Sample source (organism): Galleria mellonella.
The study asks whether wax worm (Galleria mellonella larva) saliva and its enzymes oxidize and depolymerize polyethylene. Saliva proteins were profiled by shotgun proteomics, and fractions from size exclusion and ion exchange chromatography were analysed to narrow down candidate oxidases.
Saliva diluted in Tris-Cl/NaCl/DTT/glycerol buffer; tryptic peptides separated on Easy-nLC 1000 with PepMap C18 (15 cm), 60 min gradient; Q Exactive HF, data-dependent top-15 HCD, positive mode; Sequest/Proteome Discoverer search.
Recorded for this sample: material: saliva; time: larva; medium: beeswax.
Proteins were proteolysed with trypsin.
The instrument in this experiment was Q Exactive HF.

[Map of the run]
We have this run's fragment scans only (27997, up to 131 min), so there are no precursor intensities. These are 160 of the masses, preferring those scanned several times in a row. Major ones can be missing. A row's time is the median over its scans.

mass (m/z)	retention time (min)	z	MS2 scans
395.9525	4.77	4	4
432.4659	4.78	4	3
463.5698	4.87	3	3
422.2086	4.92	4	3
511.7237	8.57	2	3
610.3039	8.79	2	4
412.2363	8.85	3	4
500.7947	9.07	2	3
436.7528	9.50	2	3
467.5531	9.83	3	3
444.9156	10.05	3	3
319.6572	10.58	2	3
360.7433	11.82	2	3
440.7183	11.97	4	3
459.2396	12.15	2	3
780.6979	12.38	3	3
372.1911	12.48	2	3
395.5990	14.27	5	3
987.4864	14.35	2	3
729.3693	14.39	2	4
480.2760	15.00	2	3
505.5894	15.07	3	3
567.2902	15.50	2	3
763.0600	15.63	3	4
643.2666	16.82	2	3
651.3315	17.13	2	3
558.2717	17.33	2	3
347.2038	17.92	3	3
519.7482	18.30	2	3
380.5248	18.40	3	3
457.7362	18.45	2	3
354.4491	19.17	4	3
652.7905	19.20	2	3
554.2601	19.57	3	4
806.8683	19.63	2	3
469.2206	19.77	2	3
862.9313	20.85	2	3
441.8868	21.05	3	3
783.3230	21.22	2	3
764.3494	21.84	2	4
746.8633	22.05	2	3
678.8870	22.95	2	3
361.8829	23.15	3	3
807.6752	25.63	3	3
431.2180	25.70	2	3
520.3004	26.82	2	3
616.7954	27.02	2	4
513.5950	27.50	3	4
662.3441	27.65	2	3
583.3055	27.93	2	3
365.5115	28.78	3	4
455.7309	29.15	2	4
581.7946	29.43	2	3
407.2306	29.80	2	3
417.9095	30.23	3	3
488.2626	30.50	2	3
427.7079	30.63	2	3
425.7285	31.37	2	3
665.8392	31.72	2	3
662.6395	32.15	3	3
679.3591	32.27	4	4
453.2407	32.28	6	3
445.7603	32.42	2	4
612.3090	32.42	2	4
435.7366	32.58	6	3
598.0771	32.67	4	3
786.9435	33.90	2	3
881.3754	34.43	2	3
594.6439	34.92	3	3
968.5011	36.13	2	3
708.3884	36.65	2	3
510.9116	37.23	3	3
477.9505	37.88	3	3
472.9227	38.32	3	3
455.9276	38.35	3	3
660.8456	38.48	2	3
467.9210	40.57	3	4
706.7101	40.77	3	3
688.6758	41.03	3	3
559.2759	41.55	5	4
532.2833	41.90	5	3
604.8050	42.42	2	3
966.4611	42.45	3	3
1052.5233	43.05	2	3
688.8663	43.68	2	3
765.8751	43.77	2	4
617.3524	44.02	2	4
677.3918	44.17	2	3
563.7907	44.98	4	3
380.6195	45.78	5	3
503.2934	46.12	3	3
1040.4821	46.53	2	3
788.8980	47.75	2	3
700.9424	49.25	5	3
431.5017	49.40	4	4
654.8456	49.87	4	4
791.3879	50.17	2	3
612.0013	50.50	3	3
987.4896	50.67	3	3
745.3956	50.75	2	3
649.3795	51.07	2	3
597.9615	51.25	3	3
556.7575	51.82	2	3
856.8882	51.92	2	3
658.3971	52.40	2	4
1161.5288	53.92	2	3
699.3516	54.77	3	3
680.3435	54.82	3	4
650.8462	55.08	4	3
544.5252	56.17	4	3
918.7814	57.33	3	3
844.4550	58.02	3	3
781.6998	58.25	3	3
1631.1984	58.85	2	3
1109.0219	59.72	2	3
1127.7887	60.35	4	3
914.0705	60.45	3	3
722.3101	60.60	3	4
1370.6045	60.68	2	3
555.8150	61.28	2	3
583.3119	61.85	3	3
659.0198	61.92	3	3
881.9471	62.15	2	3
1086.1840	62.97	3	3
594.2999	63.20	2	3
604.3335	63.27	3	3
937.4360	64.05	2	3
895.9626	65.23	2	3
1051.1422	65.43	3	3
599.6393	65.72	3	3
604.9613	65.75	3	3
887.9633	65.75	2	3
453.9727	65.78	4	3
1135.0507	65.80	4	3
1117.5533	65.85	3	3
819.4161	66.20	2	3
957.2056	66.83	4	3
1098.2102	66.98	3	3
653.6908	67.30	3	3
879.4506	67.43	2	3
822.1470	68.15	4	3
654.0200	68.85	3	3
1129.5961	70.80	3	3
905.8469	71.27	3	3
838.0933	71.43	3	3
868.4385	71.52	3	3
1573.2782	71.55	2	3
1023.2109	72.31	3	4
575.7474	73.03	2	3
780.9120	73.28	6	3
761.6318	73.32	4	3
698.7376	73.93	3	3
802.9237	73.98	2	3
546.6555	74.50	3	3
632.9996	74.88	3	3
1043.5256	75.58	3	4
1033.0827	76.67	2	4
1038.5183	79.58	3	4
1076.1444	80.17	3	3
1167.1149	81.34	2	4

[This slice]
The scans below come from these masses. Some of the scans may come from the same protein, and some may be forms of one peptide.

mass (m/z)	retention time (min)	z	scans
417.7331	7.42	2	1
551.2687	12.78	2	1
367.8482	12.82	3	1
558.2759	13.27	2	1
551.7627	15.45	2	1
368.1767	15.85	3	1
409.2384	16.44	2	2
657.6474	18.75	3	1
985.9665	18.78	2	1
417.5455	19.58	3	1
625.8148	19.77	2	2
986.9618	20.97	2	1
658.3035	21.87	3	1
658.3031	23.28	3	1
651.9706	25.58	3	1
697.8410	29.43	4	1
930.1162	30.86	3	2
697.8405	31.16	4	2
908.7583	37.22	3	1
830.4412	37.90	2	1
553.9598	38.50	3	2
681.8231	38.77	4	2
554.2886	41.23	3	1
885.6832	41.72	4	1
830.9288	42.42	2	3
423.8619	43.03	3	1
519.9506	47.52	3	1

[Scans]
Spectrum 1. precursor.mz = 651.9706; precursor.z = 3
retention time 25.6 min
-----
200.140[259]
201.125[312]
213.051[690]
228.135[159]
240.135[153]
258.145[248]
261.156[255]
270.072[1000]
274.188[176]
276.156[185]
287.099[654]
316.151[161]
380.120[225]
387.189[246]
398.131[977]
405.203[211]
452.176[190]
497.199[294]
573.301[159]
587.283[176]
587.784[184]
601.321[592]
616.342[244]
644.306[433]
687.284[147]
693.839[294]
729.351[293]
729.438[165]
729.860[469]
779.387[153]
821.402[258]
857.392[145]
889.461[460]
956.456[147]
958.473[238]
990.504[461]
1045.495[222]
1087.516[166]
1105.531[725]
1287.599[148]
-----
Possible sequences:
1. DN[Ammonia-loss]GQVAVNGASHGYPVEEK, probability 60%
2. DNGQ[Ammonia-loss]VAVNGASHGYPVEEK, probability 10%
3. something else, probability 30%
The site of the modification is ambiguous.
Source protein: Apolipophorin isoform X1 (LOC113521068, A0A6J1X726), if the peptide is right
Labelled peaks (top candidate):
ion	m/z
internal QV-CO	200.140
b2	213.051
internal QV	228.135
y2-H2O	258.145
b3	270.072
y2	276.156
b4-H2O	380.120
y3-H2O	387.189
b4	398.131
y3	405.203
b5	497.199
y11++	587.283
y11++ isotope	587.784
y5	601.321
y12++	644.306
y13++	693.839
y14++	729.351
y14++ isotope	729.860
y7	821.402
y8	958.473
y9	1045.495
y12	1287.599

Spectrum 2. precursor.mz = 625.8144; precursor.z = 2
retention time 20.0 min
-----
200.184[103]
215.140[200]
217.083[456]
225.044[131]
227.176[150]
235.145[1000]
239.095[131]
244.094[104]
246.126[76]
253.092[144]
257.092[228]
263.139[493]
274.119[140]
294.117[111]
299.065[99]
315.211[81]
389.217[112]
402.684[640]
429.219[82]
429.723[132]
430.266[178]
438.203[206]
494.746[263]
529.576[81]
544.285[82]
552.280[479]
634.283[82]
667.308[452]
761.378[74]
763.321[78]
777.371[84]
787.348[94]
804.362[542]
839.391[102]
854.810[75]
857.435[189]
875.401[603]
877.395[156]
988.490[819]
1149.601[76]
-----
Possible sequences:
1. YVLAHDYVDR, probability 99%
Source protein: Apolipophorin isoform X1 (LOC113521068, A0A6J1X726)
Labelled peaks:
ion	m/z
a2	235.145
internal HD	253.092
b2	263.139
y3	389.217
y6++	402.684
y7++	438.203
y8++	494.746
y9++	544.285
y4	552.280
y5	667.308
y6-NH3	787.348
y6	804.362
y7	875.401
y8	988.490

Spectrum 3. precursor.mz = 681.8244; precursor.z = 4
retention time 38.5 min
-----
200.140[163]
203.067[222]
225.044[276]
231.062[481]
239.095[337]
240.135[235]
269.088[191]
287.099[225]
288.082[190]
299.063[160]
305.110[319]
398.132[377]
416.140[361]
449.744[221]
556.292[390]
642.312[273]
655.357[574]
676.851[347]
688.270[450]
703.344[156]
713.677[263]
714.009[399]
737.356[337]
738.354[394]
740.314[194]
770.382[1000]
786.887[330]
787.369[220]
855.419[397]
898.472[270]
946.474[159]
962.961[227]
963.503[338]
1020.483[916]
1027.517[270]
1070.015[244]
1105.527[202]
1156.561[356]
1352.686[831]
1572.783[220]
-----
Possible sequences:
1. DN[Deamidated]GQVAVN[Deamidated]GASHGYPVEEKDVYAFR, probability 90%
Source protein: Apolipophorin isoform X1 (LOC113521068, A0A6J1X726)
Labelled peaks:
ion	m/z
a2	203.067
b2	231.062
b3	288.082
b4-H2O	398.132
b4	416.140
y7++	449.744
y4	556.292
y17+++	642.312
y5	655.357
y11++	676.851
y19+++	713.677
y19+++ isotope	714.009
y20+++	737.356
y6	770.382
y13++	786.887
y14++	855.419
y7	898.472
y17++	962.961
y18++	1020.483
y8	1027.517
y19++	1070.015
y20++	1105.527
y9	1156.561
y11	1352.686
y13	1572.783

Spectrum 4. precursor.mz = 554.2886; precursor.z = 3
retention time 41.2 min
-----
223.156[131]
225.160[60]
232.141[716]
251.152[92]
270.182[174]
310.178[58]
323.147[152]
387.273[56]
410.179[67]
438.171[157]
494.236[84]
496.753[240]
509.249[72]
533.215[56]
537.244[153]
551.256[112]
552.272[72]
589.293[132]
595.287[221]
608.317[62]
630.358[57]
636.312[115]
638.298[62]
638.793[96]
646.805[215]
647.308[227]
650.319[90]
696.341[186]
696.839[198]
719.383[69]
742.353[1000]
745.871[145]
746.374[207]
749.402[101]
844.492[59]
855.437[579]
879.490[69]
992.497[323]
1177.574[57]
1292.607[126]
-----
Possible sequences:
1. AVVVN[Deamidated]GQHIFTFDGR, probability 99%
Source protein: Apolipophorin isoform X1 (LOC113521068, A0A6J1X726)
Labelled peaks:
ion	m/z
internal HI-CO	223.156
y2	232.141
internal HI	251.152
b3	270.182
internal GQH	323.147
internal N[Deamidated]GQH	438.171
y4	494.236
y8++	496.753
y9-NH3++	552.272
y10++	589.293
y5	595.287
y11-NH3++	638.298
y11++	646.805
y11++ isotope	647.308
y12++	696.341
y12++ isotope	696.839
y6	742.353
y13++	745.871
y13++ isotope	746.374
y7	855.437
y8	992.497
y10	1177.574
y11	1292.607

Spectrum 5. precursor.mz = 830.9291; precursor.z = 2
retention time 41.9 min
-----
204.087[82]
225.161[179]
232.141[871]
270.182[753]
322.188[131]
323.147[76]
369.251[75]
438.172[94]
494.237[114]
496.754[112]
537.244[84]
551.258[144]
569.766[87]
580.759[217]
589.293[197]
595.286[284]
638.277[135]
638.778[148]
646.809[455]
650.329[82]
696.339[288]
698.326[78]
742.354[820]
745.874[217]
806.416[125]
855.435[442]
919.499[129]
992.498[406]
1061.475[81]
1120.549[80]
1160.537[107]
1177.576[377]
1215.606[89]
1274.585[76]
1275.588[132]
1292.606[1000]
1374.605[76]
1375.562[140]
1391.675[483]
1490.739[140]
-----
Same neutral mass as scan 4, in a different charge state. The peaks in common include scan 4's y8, y8++, y10, y10++, y11, y11++, y12++ and y13++.
Possible sequences:
1. AVVVN[Deamidated]GQHIFTFDGR, probability 99%
Source protein: Apolipophorin isoform X1 (LOC113521068, A0A6J1X726)
Labelled peaks:
ion	m/z
y2	232.141
b3	270.182
internal GQH	323.147
b4	369.251
internal N[Deamidated]GQH	438.172
y4	494.237
y8++	496.754
y10++	589.293
y5	595.286
y11++	646.809
y12++	696.339
y6	742.354
y13++	745.874
b8	806.416
y7	855.435
b9	919.499
y8	992.498
y9	1120.549
y10	1177.576
y11-H2O	1274.585
y11-NH3	1275.588
y11	1292.606
y12	1391.675
y13	1490.739

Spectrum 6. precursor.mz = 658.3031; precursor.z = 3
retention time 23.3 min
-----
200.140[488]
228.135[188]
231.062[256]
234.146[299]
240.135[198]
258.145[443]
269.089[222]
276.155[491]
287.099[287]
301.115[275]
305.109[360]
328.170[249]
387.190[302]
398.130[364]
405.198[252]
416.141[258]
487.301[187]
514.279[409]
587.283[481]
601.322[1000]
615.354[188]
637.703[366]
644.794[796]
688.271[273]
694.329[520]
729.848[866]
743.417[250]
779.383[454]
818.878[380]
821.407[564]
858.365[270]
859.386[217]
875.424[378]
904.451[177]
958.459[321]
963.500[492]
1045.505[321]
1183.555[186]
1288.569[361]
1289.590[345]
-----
Compared with scan 3, this peptide measures about 751.38 Da lighter. Recurring here: scan 3's b2 and b4. Moved by the same mass, divided by the ion's charge: scan 3's y13 to 821.407 (y7 here), y17++ to 587.283 (y11++ here), y18++ to 644.794 (y12++ here), y19++ to 694.329 (y13++ here), y20++ to 729.848 (y14++ here).
Possible sequences:
1. DN[Deamidated]GQVAVN[Deamidated]GASHGYPVEEK, probability 90%
2. DNGQ[Deamidated]VAVN[Deamidated]GASHGYPVEEK, probability 5%
The site of the modification is ambiguous.
Source protein: Apolipophorin isoform X1 (LOC113521068, A0A6J1X726)
Labelled peaks (top candidate):
ion	m/z
internal QV-CO	200.140
internal QV	228.135
b2	231.062
y2-H2O	258.145
y2	276.155
internal N[Deamidated]GQ	301.115
y3-H2O	387.190
b4-H2O	398.130
y3	405.198
b4	416.141
y11++	587.283
y5	601.322
y12++	644.794
y13++	694.329
y14++	729.848
y15++	779.383
y7	821.407
y8	958.459
y9	1045.505
y12	1288.569

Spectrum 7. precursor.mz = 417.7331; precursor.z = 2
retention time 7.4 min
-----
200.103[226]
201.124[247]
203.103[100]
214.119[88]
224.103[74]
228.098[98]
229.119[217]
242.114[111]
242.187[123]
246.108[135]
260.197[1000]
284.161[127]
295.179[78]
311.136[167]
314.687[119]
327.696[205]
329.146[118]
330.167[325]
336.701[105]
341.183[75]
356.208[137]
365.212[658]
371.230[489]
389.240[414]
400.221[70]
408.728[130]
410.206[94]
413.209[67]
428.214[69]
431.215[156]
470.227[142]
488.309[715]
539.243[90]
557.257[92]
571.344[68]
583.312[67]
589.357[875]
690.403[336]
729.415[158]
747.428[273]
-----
Possible sequences:
1. SGTTVELK, probability 99%
Source protein: Apolipophorin isoform X1 (LOC113521068, A0A6J1X726)
Labelled peaks:
ion	m/z
internal TV	201.124
internal TT	203.103
b3-H2O	228.098
internal VE	229.119
y2-H2O	242.187
b3	246.108
y2	260.197
y5++	295.179
b4-H2O	329.146
internal TVE	330.167
y6-H2O++	336.701
y7-H2O++	365.212
y3-H2O	371.230
y3	389.240
p-H2O++	408.728
b5-H2O	428.214
internal TTVE	431.215
y4	488.309
b6-H2O	557.257
y5-H2O	571.344
y5	589.357
y6	690.403
y7-H2O	729.415
y7	747.428

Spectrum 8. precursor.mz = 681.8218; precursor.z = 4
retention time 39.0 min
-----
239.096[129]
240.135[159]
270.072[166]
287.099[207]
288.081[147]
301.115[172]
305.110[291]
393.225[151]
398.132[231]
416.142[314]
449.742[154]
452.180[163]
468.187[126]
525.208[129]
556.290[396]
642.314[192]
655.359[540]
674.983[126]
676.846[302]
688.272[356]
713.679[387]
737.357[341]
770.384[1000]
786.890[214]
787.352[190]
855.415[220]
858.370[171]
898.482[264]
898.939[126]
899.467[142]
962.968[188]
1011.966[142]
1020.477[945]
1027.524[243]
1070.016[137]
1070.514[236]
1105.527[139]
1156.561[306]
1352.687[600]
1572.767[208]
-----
The same precursor as scan 3. Shared peaks include that scan's y14++, y17++, y17+++, y18++, y19++, y19+++, y20++ and y20+++.
Possible sequences:
1. DN[Deamidated]GQVAVN[Deamidated]GASHGYPVEEKDVYAFR, probability 85%
2. DNGQ[Deamidated]VAVN[Deamidated]GASHGYPVEEKDVYAFR, probability 10%
The site of the modification is ambiguous.
Source protein: Apolipophorin isoform X1 (LOC113521068, A0A6J1X726)
Labelled peaks (top candidate):
ion	m/z
b3-H2O	270.072
b3	288.081
internal N[Deamidated]GQ	301.115
y3	393.225
b4-H2O	398.132
b4	416.142
y7++	449.742
y4	556.290
y17+++	642.314
y5	655.359
y11++	676.846
y19+++	713.679
y20+++	737.357
y6	770.384
y13++	786.890
y14++	855.415
y7	898.482
y15++	898.939
y17++	962.968
y18-NH3++	1011.966
y18++	1020.477
y8	1027.524
y19++	1070.016
y19++ isotope	1070.514
y20++	1105.527
y9	1156.561
y11	1352.687
y13	1572.767

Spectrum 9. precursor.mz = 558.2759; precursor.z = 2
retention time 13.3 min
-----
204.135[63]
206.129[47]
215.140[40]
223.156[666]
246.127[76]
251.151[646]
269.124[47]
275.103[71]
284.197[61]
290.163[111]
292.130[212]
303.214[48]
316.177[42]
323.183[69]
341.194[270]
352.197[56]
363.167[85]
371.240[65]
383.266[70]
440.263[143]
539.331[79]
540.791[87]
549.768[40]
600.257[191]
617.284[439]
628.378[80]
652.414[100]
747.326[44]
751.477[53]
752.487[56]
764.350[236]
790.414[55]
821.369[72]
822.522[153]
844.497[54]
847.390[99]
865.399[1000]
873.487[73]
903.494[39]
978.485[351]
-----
Possible sequences:
1. HLTFPGNC[Carbamidomethyl]R[Methyl], probability 85%
2. something else, probability 15%
Source protein: Apolipophorin isoform X1 (LOC113521068, A0A6J1X726)
Labelled peaks:
ion	m/z
internal LT	215.140
a2	223.156
b2	251.151
internal PGN	269.124
b3	352.197
p-NH3++	549.768
y5-NH3	600.257
y5	617.284
y6-NH3	747.326
y6	764.350
y7-H2O	847.390
y7	865.399
y8	978.485

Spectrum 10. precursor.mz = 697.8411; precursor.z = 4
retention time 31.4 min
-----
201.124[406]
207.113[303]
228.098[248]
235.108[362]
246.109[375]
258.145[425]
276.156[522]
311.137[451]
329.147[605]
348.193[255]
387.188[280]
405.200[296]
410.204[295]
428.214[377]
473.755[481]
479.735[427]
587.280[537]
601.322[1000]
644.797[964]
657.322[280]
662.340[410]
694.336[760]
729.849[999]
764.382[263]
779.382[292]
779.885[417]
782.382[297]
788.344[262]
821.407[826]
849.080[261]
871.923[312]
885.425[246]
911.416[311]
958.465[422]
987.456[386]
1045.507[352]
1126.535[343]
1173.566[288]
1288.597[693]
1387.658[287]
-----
Compared with scan 6, this peptide measures about 815.45 Da heavier. Recurring here: that scan's y8, y9, y11++, y12, y12++, y13++, y14++ and y15++.
Possible sequences:
1. SGTTVELKDN[Deamidated]GQVAVN[Deamidated]GASHGYPVEEK, probability 75%
2. SGTTVELKDNGQVAVN[Deamidated]GASHGYPVEEK with an M+1 precursor, probability 5%
3. something else, probability 20%
Deamidation and a 13C precursor both add about 1 Da.
Source protein: Apolipophorin isoform X1 (LOC113521068, A0A6J1X726)
Labelled peaks (top candidate):
ion	m/z
internal TV	201.124
b3-H2O	228.098
b3	246.109
y2-H2O	258.145
y2	276.156
b4-H2O	329.147
y3-H2O	387.188
y3	405.200
b5-H2O	428.214
y8++	479.735
y11++	587.280
y5	601.322
y12++	644.797
b13-NH3++	657.322
y13++	694.336
y14++	729.849
y6	764.382
y15++	779.382
y15++ isotope	779.885
y7	821.407
y17++	871.923
y8	958.465
y9	1045.507
y11	1173.566
y12	1288.597
y13	1387.658

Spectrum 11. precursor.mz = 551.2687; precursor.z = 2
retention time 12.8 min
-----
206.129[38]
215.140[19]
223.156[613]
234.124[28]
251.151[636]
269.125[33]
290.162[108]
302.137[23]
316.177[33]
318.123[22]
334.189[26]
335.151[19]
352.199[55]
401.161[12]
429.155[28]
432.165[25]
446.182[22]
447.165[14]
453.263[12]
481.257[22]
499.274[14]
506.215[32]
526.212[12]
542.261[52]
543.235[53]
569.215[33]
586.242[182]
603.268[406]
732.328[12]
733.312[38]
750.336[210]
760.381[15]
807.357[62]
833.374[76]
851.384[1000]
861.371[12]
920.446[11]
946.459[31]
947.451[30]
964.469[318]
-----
Compared with scan 9, the neutral mass is about 14.01 Da lighter. Recurring here: that scan's b2 and b3. Shifted by that mass: scan 9's y5 to 603.268, y6 to 750.336, y7 to 851.384, y8 to 964.469.
Possible sequences:
1. HLTFPGNC[Carbamidomethyl]R, probability 99%
Source protein: Apolipophorin isoform X1 (LOC113521068, A0A6J1X726)
Labelled peaks:
ion	m/z
internal LT	215.140
a2	223.156
b2	251.151
internal PGN	269.125
y5++	302.137
y2-NH3	318.123
b3-H2O	334.189
y2	335.151
b3	352.199
internal PGNC[Carbamidomethyl]	429.155
y3-NH3	432.165
b4-H2O	481.257
y4	506.215
p-H2O++	542.261
y5-NH3	586.242
y5	603.268
y6-NH3	733.312
y6	750.336
y7-H2O	833.374
y7	851.384
y8-H2O	946.459
y8-NH3	947.451
y8	964.469

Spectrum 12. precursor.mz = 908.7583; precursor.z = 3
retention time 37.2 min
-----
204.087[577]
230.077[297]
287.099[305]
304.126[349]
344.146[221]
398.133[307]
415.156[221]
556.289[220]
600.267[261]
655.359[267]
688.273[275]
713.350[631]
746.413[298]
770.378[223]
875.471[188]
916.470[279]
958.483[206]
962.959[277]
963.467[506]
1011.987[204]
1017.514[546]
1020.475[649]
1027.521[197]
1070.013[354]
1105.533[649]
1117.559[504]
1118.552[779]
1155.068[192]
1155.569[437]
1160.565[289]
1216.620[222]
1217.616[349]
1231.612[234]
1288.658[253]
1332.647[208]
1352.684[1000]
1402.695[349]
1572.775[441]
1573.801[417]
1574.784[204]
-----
Possible sequences:
1. DNGQVAVN[Deamidated]GASHGYPVEEKDVYAFR with an M+1 precursor, probability 35%
2. DNGQ[Deamidated]VAVN[Deamidated]GASHGYPVEEKDVYAFR, probability 10%
3. something else, probability 55%
Source protein: Apolipophorin isoform X1 (LOC113521068, A0A6J1X726), if the peptide is right
Labelled peaks (top candidate):
ion	m/z
b2	230.077
b3	287.099
b4-NH3	398.133
b4	415.156
y4	556.289
y5	655.359
y6	770.378
y17++	962.959
y17++ isotope	963.467
y18++	1020.475
y8	1027.521
y19++	1070.013
y20++	1105.533
y21++	1155.068
y21++ isotope	1155.569
y11	1352.684
y13	1572.775

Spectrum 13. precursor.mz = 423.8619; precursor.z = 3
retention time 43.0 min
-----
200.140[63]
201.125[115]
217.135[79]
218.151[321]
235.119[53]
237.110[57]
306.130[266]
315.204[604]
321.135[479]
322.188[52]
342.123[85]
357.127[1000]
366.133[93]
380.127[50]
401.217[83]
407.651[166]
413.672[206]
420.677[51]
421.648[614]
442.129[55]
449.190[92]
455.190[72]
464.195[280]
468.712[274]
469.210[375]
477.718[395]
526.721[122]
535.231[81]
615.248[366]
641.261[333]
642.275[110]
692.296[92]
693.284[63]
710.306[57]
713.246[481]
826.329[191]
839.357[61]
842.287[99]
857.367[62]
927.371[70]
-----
Possible sequences:
1. SLDPFDEIPAK and a calcium ion in place of two protons (+37.947 Da), position not fixed by the fragments, probability 90%
Source protein: Apolipophorin isoform X1 (LOC113521068, A0A6J1X726)
Labelled peaks:
ion	m/z
y2-H2O	200.140
b2	201.125
y2	218.151
y3	315.204
y7-NH3++	420.677
y8-H2O++	468.712
y8++	477.718
y9-NH3++	526.721
y9++	535.231
y6-H2O	692.296
y6-NH3	693.284
y6	710.306
b6	713.246
y7-H2O	839.357
b7	842.287
y7	857.367

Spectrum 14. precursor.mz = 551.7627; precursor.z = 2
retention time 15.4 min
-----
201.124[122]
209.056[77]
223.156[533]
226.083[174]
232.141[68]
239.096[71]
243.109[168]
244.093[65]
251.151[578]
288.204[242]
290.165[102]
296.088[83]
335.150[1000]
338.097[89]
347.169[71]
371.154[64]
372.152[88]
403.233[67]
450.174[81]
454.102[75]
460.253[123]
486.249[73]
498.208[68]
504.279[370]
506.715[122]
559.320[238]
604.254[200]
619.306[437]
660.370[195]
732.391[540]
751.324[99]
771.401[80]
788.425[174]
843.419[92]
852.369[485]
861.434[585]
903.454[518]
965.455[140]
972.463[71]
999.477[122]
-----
Relative to scan 11, the neutral mass is about 0.99 Da heavier. Shared peaks include that scan's b2 and y2. Shifted by that mass: that scan's y5 to 604.254, y6 to 751.324, y7 to 852.369, y8 to 965.455.
Possible sequences:
1. HLTFPGN[Deamidated]C[Carbamidomethyl]R, probability 99%
Source protein: Apolipophorin isoform X1 (LOC113521068, A0A6J1X726)
Labelled peaks:
ion	m/z
a2	223.156
b2	251.151
y2	335.150
y3	450.174
y5	604.254
y6	751.324
y7	852.369
y8	965.455

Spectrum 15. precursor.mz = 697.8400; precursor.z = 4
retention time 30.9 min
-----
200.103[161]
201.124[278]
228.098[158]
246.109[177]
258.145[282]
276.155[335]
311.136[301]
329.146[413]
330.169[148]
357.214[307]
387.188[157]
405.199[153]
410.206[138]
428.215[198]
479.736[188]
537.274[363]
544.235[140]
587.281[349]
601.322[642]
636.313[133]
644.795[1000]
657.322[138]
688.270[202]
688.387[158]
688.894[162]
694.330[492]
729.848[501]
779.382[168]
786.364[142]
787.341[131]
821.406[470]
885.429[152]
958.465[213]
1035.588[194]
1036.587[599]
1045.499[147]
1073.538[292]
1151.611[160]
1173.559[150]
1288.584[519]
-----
Compared with scan 6, this peptide measures about 815.44 Da heavier. The peaks in common include scan 6's y8, y9, y11++, y12, y12++, y13++, y14++ and y15++.
Possible sequences:
1. SGTTVELKDN[Deamidated]GQVAVN[Deamidated]GASHGYPVEEK, probability 70%
2. something else, probability 30%
Source protein: Apolipophorin isoform X1 (LOC113521068, A0A6J1X726), if the peptide is right
Labelled peaks:
ion	m/z
internal TV	201.124
b3-H2O	228.098
b3	246.109
y2-H2O	258.145
y2	276.155
b4-H2O	329.146
internal TVE	330.169
internal LKD	357.214
y3-H2O	387.188
y3	405.199
b5-H2O	428.215
y8++	479.736
y11++	587.281
y5	601.322
y12++	644.795
b13-NH3++	657.322
y13++	694.330
y14++	729.848
y15++	779.382
y7	821.406
y8	958.465
y9	1045.499
y11	1173.559
y12	1288.584

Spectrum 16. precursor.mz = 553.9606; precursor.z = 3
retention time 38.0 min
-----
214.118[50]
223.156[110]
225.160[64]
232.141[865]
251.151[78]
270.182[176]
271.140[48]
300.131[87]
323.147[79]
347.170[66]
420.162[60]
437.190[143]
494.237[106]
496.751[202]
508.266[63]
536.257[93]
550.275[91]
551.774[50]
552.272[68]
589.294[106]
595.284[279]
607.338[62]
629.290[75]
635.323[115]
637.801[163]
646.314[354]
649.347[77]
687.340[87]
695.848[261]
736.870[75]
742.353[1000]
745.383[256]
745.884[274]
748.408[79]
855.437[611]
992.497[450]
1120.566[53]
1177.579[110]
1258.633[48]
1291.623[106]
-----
Compared with scan 5, the neutral mass is about 0.98 Da lighter. Shared peaks include that scan's y5, y6, y7, y8, y8++, y9, y10 and y10++. Shifted by that mass, divided by the ion's charge: that scan's y11 to 1291.623, y11++ to 646.314, y12++ to 695.848, y13++ to 745.383.
Possible sequences:
1. AVVVNGQHIFTFDGR, probability 99%
Source protein: Apolipophorin isoform X1 (LOC113521068, A0A6J1X726)
Labelled peaks:
ion	m/z
internal VN	214.118
internal HI-CO	223.156
y2	232.141
internal HI	251.151
b3	270.182
internal VNG	271.140
internal NGQ	300.131
internal GQH	323.147
y3	347.170
internal NGQH	437.190
y4	494.237
y8++	496.751
y9-H2O++	551.774
y9-NH3++	552.272
y10++	589.294
y5	595.284
y11-NH3++	637.801
y11++	646.314
y12-NH3++	687.340
y12++	695.848
y13-NH3++	736.870
y6	742.353
y13++	745.383
y13++ isotope	745.884
y7	855.437
y8	992.497
y9	1120.566
y10	1177.579
y11	1291.623

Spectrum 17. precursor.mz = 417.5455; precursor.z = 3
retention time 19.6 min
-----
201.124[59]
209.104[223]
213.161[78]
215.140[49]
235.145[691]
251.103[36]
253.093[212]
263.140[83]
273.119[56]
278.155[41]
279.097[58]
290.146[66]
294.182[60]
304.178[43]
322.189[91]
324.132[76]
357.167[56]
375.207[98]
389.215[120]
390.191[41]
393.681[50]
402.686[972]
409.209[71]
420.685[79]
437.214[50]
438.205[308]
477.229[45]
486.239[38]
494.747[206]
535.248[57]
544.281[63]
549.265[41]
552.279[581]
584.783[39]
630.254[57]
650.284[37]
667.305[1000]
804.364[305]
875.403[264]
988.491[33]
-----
The same neutral mass as scan 2, in a different charge state and at about the same time. Shared peaks include that scan's y5, y6, y6++, y7, y7++, y8, y8++ and y9++.
Possible sequences:
1. YVLAHDYVDR, probability 99%
Source protein: Apolipophorin isoform X1 (LOC113521068, A0A6J1X726)
Labelled peaks:
ion	m/z
internal AH	209.104
internal VL	213.161
a2	235.145
internal DY-CO	251.103
internal HD	253.093
b2	263.140
y2-NH3	273.119
internal DY	279.097
y2	290.146
internal LAH	322.189
internal AHD	324.132
y3	389.215
y6-H2O++	393.681
y6++	402.686
internal LAHD	437.214
y7++	438.205
y8++	494.747
y4-NH3	535.248
y9++	544.281
y4	552.279
y5-NH3	650.284
y5	667.305
y6	804.364
y7	875.403
y8	988.491

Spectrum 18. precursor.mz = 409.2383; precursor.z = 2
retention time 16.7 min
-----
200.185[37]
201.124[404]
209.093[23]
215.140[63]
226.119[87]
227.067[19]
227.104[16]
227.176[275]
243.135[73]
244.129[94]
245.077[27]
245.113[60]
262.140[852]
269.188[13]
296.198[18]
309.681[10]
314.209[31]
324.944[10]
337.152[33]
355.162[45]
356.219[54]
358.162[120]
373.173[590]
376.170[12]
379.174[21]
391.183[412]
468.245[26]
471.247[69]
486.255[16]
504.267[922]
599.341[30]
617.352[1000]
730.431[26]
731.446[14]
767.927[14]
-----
Possible sequences:
1. SLILEDK, probability 99%
Source protein: Apolipophorin isoform X1 (LOC113521068, A0A6J1X726)
Labelled peaks:
ion	m/z
b2	201.124
internal LE-CO	215.140
internal ED-H2O	227.067
internal LI	227.176
internal LE	243.135
y2-H2O	244.129
internal ED	245.077
y2-NH3	245.113
y2	262.140
b3-H2O	296.198
b3	314.209
internal ILE	356.219
internal LED	358.162
y3-H2O	373.173
y3	391.183
internal ILED	471.247
y4-H2O	486.255
y4	504.267
y5-H2O	599.341
y5	617.352
y6	730.431

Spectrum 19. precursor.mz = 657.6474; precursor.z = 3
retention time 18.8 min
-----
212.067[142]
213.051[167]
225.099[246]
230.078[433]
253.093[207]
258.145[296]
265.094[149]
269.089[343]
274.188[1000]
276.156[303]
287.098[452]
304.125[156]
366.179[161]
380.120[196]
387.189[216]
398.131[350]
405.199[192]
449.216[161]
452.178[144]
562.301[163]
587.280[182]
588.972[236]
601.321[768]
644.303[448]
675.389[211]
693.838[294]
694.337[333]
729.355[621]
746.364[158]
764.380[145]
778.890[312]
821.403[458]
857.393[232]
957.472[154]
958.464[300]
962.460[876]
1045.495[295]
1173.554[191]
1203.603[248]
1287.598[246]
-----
Against scan 6, the neutral mass is about 1.97 Da lighter. Recurring here: that scan's y2, y3, y5, y7, y8, y9 and y11++.
Possible sequences:
1. DNGQVAVNGASHGYPVEEK, probability 99%
Source protein: Apolipophorin isoform X1 (LOC113521068, A0A6J1X726)
Labelled peaks:
ion	m/z
b2-H2O	212.067
b2-NH3	213.051
internal SH	225.099
b2	230.078
y2-H2O	258.145
b3-H2O	269.089
y2	276.156
b3	287.098
y3-H2O	387.189
b4-NH3	398.131
y3	405.199
y11++	587.280
y5	601.321
y12++	644.303
y13++	693.838
y13++ isotope	694.337
y14++	729.355
y6	764.380
y15++	778.890
y7	821.403
y8	958.464
y9	1045.495
y11	1173.554
y12	1287.598

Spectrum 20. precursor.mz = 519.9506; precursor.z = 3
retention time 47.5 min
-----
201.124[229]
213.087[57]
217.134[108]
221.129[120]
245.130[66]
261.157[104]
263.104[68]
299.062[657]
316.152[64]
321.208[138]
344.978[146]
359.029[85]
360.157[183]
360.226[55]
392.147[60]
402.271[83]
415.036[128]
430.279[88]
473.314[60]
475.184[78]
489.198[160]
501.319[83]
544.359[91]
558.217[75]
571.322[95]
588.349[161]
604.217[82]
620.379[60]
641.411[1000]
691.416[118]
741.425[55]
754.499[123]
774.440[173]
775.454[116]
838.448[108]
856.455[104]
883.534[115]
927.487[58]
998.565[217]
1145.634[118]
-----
Against scan 13, the neutral mass is about 288.27 Da heavier. The peaks in common include that scan's b2. Shifted by that mass: scan 13's y6 to 998.565 (y8 here), y7 to 1145.634 (y9 here).
Possible sequences:
1. SLDPFDEIPAK[Carbamidomethyl]LR, probability 70%
2. something else, probability 30%
Source protein: Apolipophorin isoform X1 (LOC113521068, A0A6J1X726), if the peptide is right
Labelled peaks:
ion	m/z
b2	201.124
b3	316.152
y5++	321.208
internal DPF	360.157
internal FDE	392.147
y3	473.314
internal DPFD	475.184
internal PFDE	489.198
y4	544.359
y5	641.411
y6	754.499
y7	883.534
y8	998.565
y9	1145.634

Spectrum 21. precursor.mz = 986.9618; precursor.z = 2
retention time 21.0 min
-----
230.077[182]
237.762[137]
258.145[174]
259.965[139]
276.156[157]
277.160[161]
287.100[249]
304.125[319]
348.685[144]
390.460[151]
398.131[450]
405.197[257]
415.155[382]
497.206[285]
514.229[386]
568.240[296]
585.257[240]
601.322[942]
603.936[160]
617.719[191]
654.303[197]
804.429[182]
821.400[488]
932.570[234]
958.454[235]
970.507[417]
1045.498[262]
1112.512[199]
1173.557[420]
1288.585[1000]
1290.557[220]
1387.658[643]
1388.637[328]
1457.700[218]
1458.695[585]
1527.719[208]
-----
Possible sequences:
1. DNGQVAVN[Deamidated]GASHGYPVEEK with an M+1 precursor, probability 90%
Source protein: Apolipophorin isoform X1 (LOC113521068, A0A6J1X726)
Labelled peaks:
ion	m/z
b2	230.077
y2-H2O	258.145
y2	276.156
b3	287.100
b4-NH3	398.131
y3	405.197
b4	415.155
b5-NH3	497.206
b5	514.229
b6-NH3	568.240
b6	585.257
y5	601.322
y7	821.400
y8	958.454
y9	1045.498
y11	1173.557
y12	1288.585
y13	1387.658
y14	1458.695

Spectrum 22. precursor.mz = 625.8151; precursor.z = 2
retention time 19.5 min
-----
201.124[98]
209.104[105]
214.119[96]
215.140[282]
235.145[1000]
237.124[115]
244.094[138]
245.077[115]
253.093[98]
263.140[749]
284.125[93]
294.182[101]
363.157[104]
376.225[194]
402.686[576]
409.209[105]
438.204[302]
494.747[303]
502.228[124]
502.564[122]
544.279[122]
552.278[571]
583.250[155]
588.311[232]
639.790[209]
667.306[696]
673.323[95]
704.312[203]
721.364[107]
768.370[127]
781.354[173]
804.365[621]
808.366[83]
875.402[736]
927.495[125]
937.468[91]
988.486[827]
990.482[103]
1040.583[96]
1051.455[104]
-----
Same neutral mass as scan 17, in a different charge state and at about the same time. Recurring here: that scan's y5, y6, y6++, y7, y7++, y8, y8++ and y9++.
Possible sequences:
1. YVLAHDYVDR, probability 99%
Source protein: Apolipophorin isoform X1 (LOC113521068, A0A6J1X726)
Labelled peaks:
ion	m/z
internal AH	209.104
a2	235.145
internal HD	253.093
b2	263.140
b3	376.225
y6++	402.686
y7++	438.204
y8++	494.747
y9++	544.279
y4	552.278
y5	667.306
y6	804.365
y7	875.402
y8	988.486

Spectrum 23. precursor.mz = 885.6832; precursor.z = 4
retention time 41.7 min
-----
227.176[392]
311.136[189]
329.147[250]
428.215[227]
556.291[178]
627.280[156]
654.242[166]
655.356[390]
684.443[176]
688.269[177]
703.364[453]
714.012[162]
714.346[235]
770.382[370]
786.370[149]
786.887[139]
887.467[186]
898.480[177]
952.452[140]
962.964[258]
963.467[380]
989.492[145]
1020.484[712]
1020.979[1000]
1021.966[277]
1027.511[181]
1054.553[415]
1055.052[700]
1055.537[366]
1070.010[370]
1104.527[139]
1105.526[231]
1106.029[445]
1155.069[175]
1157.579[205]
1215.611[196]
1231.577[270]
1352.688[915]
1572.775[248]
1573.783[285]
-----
Relative to scan 3, this peptide measures about 815.44 Da heavier. Recurring here: that scan's y8, y11, y13, y13++, y17++, y18++, y19++ and y20++. Moved by the same mass: scan 3's b4 to 1231.577 (b12 here).
Possible sequences:
1. SGTTVELKDN[Deamidated]GQVAVN[Deamidated]GASHGYPVEEKDVYAFR, probability 85%
2. something else, probability 15%
Source protein: Apolipophorin isoform X1 (LOC113521068, A0A6J1X726)
Labelled peaks:
ion	m/z
b4-H2O	329.147
b5-H2O	428.215
y4	556.291
y5	655.356
y6	770.382
y13++	786.887
y7	898.480
y17++	962.964
y17++ isotope	963.467
y18++	1020.484
y18++ isotope	1020.979
y8	1027.511
y19++	1070.010
y20++	1105.526
y20++ isotope	1106.029
y21++	1155.069
b12	1231.577
y11	1352.688
y13	1572.775
y13 isotope	1573.783

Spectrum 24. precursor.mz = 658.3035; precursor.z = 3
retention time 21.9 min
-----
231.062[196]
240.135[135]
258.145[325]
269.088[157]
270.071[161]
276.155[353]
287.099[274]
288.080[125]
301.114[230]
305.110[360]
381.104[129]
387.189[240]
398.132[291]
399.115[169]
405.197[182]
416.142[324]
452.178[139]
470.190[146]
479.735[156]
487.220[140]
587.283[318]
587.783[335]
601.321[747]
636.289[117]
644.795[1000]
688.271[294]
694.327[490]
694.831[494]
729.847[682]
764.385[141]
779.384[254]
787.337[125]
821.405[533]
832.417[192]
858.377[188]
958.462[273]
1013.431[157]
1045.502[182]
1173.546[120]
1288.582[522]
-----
Same precursor as scan 6. The peaks in common include scan 6's y8, y9, y11++, y12, y12++, y13++, y14++ and y15++.
Possible sequences:
1. DN[Deamidated]GQVAVN[Deamidated]GASHGYPVEEK, probability 95%
Source protein: Apolipophorin isoform X1 (LOC113521068, A0A6J1X726)
Labelled peaks:
ion	m/z
b2	231.062
y2-H2O	258.145
b3-H2O	270.071
y2	276.155
b3	288.080
internal N[Deamidated]GQ	301.114
y3-H2O	387.189
b4-H2O	398.132
b4-NH3	399.115
y3	405.197
b4	416.142
y8++	479.735
y11++	587.283
y11++ isotope	587.783
y5	601.321
y12++	644.795
y13++	694.327
y13++ isotope	694.831
y14++	729.847
y6	764.385
y15++	779.384
y7	821.405
y8	958.462
y9	1045.502
y11	1173.546
y12	1288.582

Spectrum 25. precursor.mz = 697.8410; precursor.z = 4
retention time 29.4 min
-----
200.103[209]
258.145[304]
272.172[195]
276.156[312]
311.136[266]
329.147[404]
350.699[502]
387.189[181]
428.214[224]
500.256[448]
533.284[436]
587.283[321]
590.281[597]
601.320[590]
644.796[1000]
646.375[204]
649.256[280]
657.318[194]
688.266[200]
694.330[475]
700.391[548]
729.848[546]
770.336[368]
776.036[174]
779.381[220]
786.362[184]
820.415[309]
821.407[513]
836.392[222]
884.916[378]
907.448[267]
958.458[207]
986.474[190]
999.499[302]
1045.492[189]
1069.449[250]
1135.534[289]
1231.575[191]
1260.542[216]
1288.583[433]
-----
Compared with scan 23, this peptide measures about 751.37 Da lighter. The peaks in common include that scan's b12. Moved by the same mass, divided by the ion's charge: scan 23's y11 to 601.320 (y5 here), y13 to 821.407 (y7 here), y17++ to 587.283 (y11++ here), y18++ to 644.796 (y12++ here), y19++ to 694.330 (y13++ here).
Possible sequences:
1. SGTTVELKDN[Deamidated]GQVAVN[Deamidated]GASHGYPVEEK, probability 80%
2. SGTTVELKDNGQ[Deamidated]VAVN[Deamidated]GASHGYPVEEK, probability 5%
3. something else, probability 15%
The site of the modification is ambiguous.
Source protein: Apolipophorin isoform X1 (LOC113521068, A0A6J1X726)
Labelled peaks (top candidate):
ion	m/z
y2-H2O	258.145
y2	276.156
b4-H2O	329.147
y3-H2O	387.189
b5-H2O	428.214
y11++	587.283
y5	601.320
y12++	644.796
b13-NH3++	657.318
y13++	694.330
y14++	729.848
y15++	779.381
y7	821.407
y8	958.458
y9	1045.492
b12	1231.575
y12	1288.583

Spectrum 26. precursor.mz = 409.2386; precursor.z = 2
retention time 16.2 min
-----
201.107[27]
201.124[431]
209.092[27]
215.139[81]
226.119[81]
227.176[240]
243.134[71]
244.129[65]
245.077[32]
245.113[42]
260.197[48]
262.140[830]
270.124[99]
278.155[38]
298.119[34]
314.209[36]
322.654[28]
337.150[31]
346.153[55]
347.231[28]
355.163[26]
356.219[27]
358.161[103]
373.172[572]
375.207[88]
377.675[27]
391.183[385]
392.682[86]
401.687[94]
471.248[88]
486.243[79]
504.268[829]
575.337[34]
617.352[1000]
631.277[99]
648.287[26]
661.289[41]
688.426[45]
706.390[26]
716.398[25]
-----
The same precursor as scan 18. The peaks in common include that scan's b2, b3, y2, y3, y4 and y5.
Possible sequences:
1. SLILEDK, probability 95%
Source protein: Apolipophorin isoform X1 (LOC113521068, A0A6J1X726)
Labelled peaks:
ion	m/z
b2	201.124
internal LE-CO	215.139
internal LI	227.176
internal LE	243.134
y2-H2O	244.129
internal ED	245.077
y2-NH3	245.113
y2	262.140
b3	314.209
internal ILE	356.219
internal LED	358.161
y3-H2O	373.172
y3	391.183
internal ILED	471.248
y4	504.268
y5	617.352

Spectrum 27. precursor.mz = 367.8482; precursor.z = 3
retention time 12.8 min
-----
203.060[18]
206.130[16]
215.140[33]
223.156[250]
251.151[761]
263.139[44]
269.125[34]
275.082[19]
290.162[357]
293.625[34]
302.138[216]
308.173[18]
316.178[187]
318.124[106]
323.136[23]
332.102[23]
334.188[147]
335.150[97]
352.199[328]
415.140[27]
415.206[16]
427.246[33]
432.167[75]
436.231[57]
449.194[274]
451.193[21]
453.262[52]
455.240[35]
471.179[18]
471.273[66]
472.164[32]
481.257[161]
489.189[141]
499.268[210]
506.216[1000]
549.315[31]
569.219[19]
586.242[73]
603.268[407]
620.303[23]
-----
The same neutral mass as scan 11, in a different charge state and at about the same time. The peaks in common include scan 11's b2, b3, y2, y4, y5 and y5++.
Possible sequences:
1. HLTFPGNC[Carbamidomethyl]R, probability 99%
Source protein: Apolipophorin isoform X1 (LOC113521068, A0A6J1X726)
Labelled peaks:
ion	m/z
internal LT	215.140
a2	223.156
b2	251.151
internal PGN	269.125
internal NC[Carbamidomethyl]	275.082
y5-NH3++	293.625
y5++	302.138
y2-NH3	318.124
internal GNC[Carbamidomethyl]	332.102
b3-H2O	334.188
y2	335.150
b3	352.199
y3-NH3	432.167
y3	449.194
a4	471.273
b4-H2O	481.257
y4-NH3	489.189
b4	499.268
y4	506.216
y5-NH3	586.242
y5	603.268

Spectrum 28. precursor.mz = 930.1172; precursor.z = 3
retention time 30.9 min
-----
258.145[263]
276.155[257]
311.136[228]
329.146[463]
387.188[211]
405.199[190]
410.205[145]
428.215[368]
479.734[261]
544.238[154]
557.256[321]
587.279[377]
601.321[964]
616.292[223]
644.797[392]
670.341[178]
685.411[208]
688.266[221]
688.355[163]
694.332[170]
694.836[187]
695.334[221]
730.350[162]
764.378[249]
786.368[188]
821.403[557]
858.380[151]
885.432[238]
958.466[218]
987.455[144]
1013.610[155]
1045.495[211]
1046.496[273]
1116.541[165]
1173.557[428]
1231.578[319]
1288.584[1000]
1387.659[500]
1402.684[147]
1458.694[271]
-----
Relative to scan 23, the neutral mass is about 751.37 Da lighter. Shared peaks include scan 23's b12. Moved by the same mass, divided by the ion's charge: scan 23's y11 to 601.321 (y5 here), y13 to 821.403 (y7 here), y17++ to 587.279 (y11++ here), y18++ to 644.797 (y12++ here), y19++ to 694.332 (y13++ here).
Possible sequences:
1. SGTTVELKDN[Deamidated]GQVAVN[Deamidated]GASHGYPVEEK, probability 95%
Source protein: Apolipophorin isoform X1 (LOC113521068, A0A6J1X726)
Labelled peaks:
ion	m/z
y2-H2O	258.145
y2	276.155
b4-H2O	329.146
y3-H2O	387.188
y3	405.199
b5-H2O	428.215
y8++	479.734
b6-H2O	557.256
y11++	587.279
y5	601.321
b12++	616.292
y12++	644.797
b7-H2O	670.341
b7	688.355
y13++	694.332
y13++ isotope	694.836
y13++ 2nd isotope	695.334
y6	764.378
y7	821.403
y8	958.466
y9	1045.495
b10	1046.496
y10	1116.541
y11	1173.557
b12	1231.578
y12	1288.584
y13	1387.659
y14	1458.694

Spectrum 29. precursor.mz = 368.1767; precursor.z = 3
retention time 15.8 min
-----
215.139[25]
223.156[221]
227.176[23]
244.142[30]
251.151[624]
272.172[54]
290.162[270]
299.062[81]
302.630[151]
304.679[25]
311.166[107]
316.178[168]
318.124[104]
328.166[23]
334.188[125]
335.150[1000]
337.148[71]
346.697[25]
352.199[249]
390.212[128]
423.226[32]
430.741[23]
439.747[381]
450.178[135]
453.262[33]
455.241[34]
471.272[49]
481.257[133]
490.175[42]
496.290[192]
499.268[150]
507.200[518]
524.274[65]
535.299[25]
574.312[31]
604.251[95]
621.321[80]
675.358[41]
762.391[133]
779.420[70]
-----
The same neutral mass as scan 14, at another charge and at about the same time. The peaks in common include that scan's b2, y2, y3 and y5.
Possible sequences:
1. HLTFPGN[Deamidated]C[Carbamidomethyl]R, probability 99%
Source protein: Apolipophorin isoform X1 (LOC113521068, A0A6J1X726)
Labelled peaks:
ion	m/z
internal LT	215.139
a2	223.156
b2	251.151
y5++	302.630
y2-NH3	318.124
b3-H2O	334.188
y2	335.150
b3	352.199
y3	450.178
a4	471.272
b4-H2O	481.257
y4-NH3	490.175
b4	499.268
y4	507.200
y5	604.251

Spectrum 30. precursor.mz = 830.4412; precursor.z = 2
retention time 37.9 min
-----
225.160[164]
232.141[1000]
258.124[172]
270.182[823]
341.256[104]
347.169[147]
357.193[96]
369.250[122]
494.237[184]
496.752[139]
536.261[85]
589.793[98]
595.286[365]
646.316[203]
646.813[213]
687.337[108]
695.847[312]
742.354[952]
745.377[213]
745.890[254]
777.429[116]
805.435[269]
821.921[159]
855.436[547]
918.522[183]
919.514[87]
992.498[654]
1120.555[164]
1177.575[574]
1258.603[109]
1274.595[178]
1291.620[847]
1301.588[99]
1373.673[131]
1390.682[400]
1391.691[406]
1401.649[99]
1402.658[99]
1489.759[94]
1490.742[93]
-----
The same neutral mass as scan 16, in a different charge state and at about the same time. Shared peaks include scan 16's y8, y8++, y9, y10, y11, y11++, y12++ and y13++.
Possible sequences:
1. AVVVNGQHIFTFDGR, probability 90%
Source protein: Apolipophorin isoform X1 (LOC113521068, A0A6J1X726)
Labelled peaks:
ion	m/z
y2	232.141
b3	270.182
a4	341.256
y3	347.169
b4	369.250
y4	494.237
y8++	496.752
y5	595.286
y11++	646.316
y11++ isotope	646.813
y12-NH3++	687.337
y12++	695.847
y6	742.354
y13++	745.377
b8	805.435
p-NH3++	821.921
y7	855.436
b9	918.522
y8	992.498
y9	1120.555
y10	1177.575
y11-NH3	1274.595
y11	1291.620
y12-NH3	1373.673
y12	1390.682
y12 isotope	1391.691
y13	1489.759

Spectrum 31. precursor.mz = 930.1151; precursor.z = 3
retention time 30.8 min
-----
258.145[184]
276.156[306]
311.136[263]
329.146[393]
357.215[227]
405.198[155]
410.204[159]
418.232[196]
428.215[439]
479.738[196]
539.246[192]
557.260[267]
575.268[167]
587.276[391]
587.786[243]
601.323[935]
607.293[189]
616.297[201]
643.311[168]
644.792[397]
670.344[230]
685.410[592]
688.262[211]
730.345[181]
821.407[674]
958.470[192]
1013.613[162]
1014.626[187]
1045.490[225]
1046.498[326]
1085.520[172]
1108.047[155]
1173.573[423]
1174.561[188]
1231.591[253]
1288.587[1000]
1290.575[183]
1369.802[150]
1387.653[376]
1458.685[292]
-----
Same precursor as scan 28 and at about the same time. Recurring here: that scan's y8++, y9, y11, y11++, y12, y12++, y13 and y14.
Possible sequences:
1. SGTTVELKDN[Deamidated]GQVAVN[Deamidated]GASHGYPVEEK, probability 95%
Source protein: Apolipophorin isoform X1 (LOC113521068, A0A6J1X726)
Labelled peaks:
ion	m/z
y2-H2O	258.145
y2	276.156
b4-H2O	329.146
internal LKD	357.215
y3	405.198
b5-H2O	428.215
y8++	479.738
b6-H2O	557.260
b6	575.268
y11++	587.276
y5	601.323
b12-H2O++	607.293
b12++	616.297
y12++	644.792
b7-H2O	670.344
y7	821.407
y8	958.470
y9	1045.490
b10	1046.498
b11-H2O	1085.520
y11	1173.573
b12	1231.591
y12	1288.587
y13	1387.653
y14	1458.685

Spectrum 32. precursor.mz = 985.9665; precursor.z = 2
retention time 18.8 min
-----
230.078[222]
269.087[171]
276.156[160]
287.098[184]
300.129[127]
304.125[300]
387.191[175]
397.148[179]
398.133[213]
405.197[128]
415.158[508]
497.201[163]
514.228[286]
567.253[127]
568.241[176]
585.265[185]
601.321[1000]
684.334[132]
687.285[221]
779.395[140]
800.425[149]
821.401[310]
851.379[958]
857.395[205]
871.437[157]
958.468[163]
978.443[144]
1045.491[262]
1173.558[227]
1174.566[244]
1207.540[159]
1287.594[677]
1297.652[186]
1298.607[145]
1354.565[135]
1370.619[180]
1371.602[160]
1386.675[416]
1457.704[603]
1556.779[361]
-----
Same neutral mass as scan 19, in a different charge state and at about the same time. Shared peaks include that scan's y2, y3, y5, y7, y8, y9, y11 and y12.
Possible sequences:
1. DNGQVAVNGASHGYPVEEK, probability 99%
Source protein: Apolipophorin isoform X1 (LOC113521068, A0A6J1X726)
Labelled peaks:
ion	m/z
b2	230.078
b3-H2O	269.087
y2	276.156
b3	287.098
internal NGQ	300.129
y3-H2O	387.191
b4-H2O	397.148
b4-NH3	398.133
y3	405.197
b4	415.158
b5-NH3	497.201
b5	514.228
b6-H2O	567.253
b6-NH3	568.241
b6	585.265
y5	601.321
b7	684.334
y7	821.401
y17++	871.437
y8	958.468
y9	1045.491
y11	1173.558
y11 isotope	1174.566
b13	1207.540
y12	1287.594
b14	1370.619
y13	1386.675
y14	1457.704
y15	1556.779

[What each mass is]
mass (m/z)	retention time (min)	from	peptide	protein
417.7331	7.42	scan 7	SGTTVELK	Apolipophorin isoform X1 (A0A6J1X726)
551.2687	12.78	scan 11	HLTFPGNC[Carbamidomethyl]R	Apolipophorin isoform X1 (A0A6J1X726)
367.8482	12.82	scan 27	HLTFPGNC[Carbamidomethyl]R	Apolipophorin isoform X1 (A0A6J1X726)
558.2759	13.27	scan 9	HLTFPGNC[Carbamidomethyl]R[Methyl]	Apolipophorin isoform X1 (A0A6J1X726)
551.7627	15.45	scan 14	HLTFPGN[Deamidated]C[Carbamidomethyl]R	Apolipophorin isoform X1 (A0A6J1X726)
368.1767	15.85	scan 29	HLTFPGN[Deamidated]C[Carbamidomethyl]R	Apolipophorin isoform X1 (A0A6J1X726)
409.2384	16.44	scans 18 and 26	SLILEDK	Apolipophorin isoform X1 (A0A6J1X726)
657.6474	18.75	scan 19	DNGQVAVNGASHGYPVEEK	Apolipophorin isoform X1 (A0A6J1X726)
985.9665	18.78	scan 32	DNGQVAVNGASHGYPVEEK	Apolipophorin isoform X1 (A0A6J1X726)
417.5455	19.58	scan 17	YVLAHDYVDR	Apolipophorin isoform X1 (A0A6J1X726)
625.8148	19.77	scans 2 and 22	YVLAHDYVDR	Apolipophorin isoform X1 (A0A6J1X726)
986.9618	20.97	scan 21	DNGQVAVN[Deamidated]GASHGYPVEEK with an M+1 precursor	Apolipophorin isoform X1 (A0A6J1X726)
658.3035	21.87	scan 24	DN[Deamidated]GQVAVN[Deamidated]GASHGYPVEEK	Apolipophorin isoform X1 (A0A6J1X726)
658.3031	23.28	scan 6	DN[Deamidated]GQVAVN[Deamidated]GASHGYPVEEK (site uncertain)	Apolipophorin isoform X1 (A0A6J1X726)
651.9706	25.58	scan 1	DN[Ammonia-loss]GQVAVNGASHGYPVEEK (uncertain)	Apolipophorin isoform X1 (A0A6J1X726), if the peptide is right
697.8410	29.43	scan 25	SGTTVELKDN[Deamidated]GQVAVN[Deamidated]GASHGYPVEEK (site uncertain)	Apolipophorin isoform X1 (A0A6J1X726)
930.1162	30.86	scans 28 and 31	SGTTVELKDN[Deamidated]GQVAVN[Deamidated]GASHGYPVEEK	Apolipophorin isoform X1 (A0A6J1X726)
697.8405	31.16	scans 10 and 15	SGTTVELKDN[Deamidated]GQVAVN[Deamidated]GASHGYPVEEK (uncertain)	Apolipophorin isoform X1 (A0A6J1X726)
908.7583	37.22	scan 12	DNGQVAVN[Deamidated]GASHGYPVEEKDVYAFR with an M+1 precursor (only a guess)	Apolipophorin isoform X1 (A0A6J1X726), if the peptide is right
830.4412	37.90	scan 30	AVVVNGQHIFTFDGR	Apolipophorin isoform X1 (A0A6J1X726)
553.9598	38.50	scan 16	AVVVNGQHIFTFDGR	Apolipophorin isoform X1 (A0A6J1X726)
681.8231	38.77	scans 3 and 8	DN[Deamidated]GQVAVN[Deamidated]GASHGYPVEEKDVYAFR	Apolipophorin isoform X1 (A0A6J1X726)
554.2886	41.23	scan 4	AVVVN[Deamidated]GQHIFTFDGR	Apolipophorin isoform X1 (A0A6J1X726)
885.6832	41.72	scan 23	SGTTVELKDN[Deamidated]GQVAVN[Deamidated]GASHGYPVEEKDVYAFR	Apolipophorin isoform X1 (A0A6J1X726)
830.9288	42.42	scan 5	AVVVN[Deamidated]GQHIFTFDGR	Apolipophorin isoform X1 (A0A6J1X726)
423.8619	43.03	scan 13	SLDPFDEIPAK with a calcium ion in place of two protons (+37.947 Da) (unlocalised)	Apolipophorin isoform X1 (A0A6J1X726)
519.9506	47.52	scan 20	SLDPFDEIPAK[Carbamidomethyl]LR (uncertain)	Apolipophorin isoform X1 (A0A6J1X726), if the peptide is right

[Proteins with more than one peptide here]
- Scans 2, 3, 4, 5, 6, 7, 8, 9, 10, 11, 13, 14, 16, 17, 18, 19, 21, 22, 23, 24, 25, 26, 27, 28, 29, 30, 31 and 32: 10 peptides of Apolipophorin isoform X1 (LOC113521068, A0A6J1X726). These scans cover residues 2727-2737, 2740-2773 and 2788-2827 of its 3305 residues. Scans 1, 12, 15 and 20 may belong here too.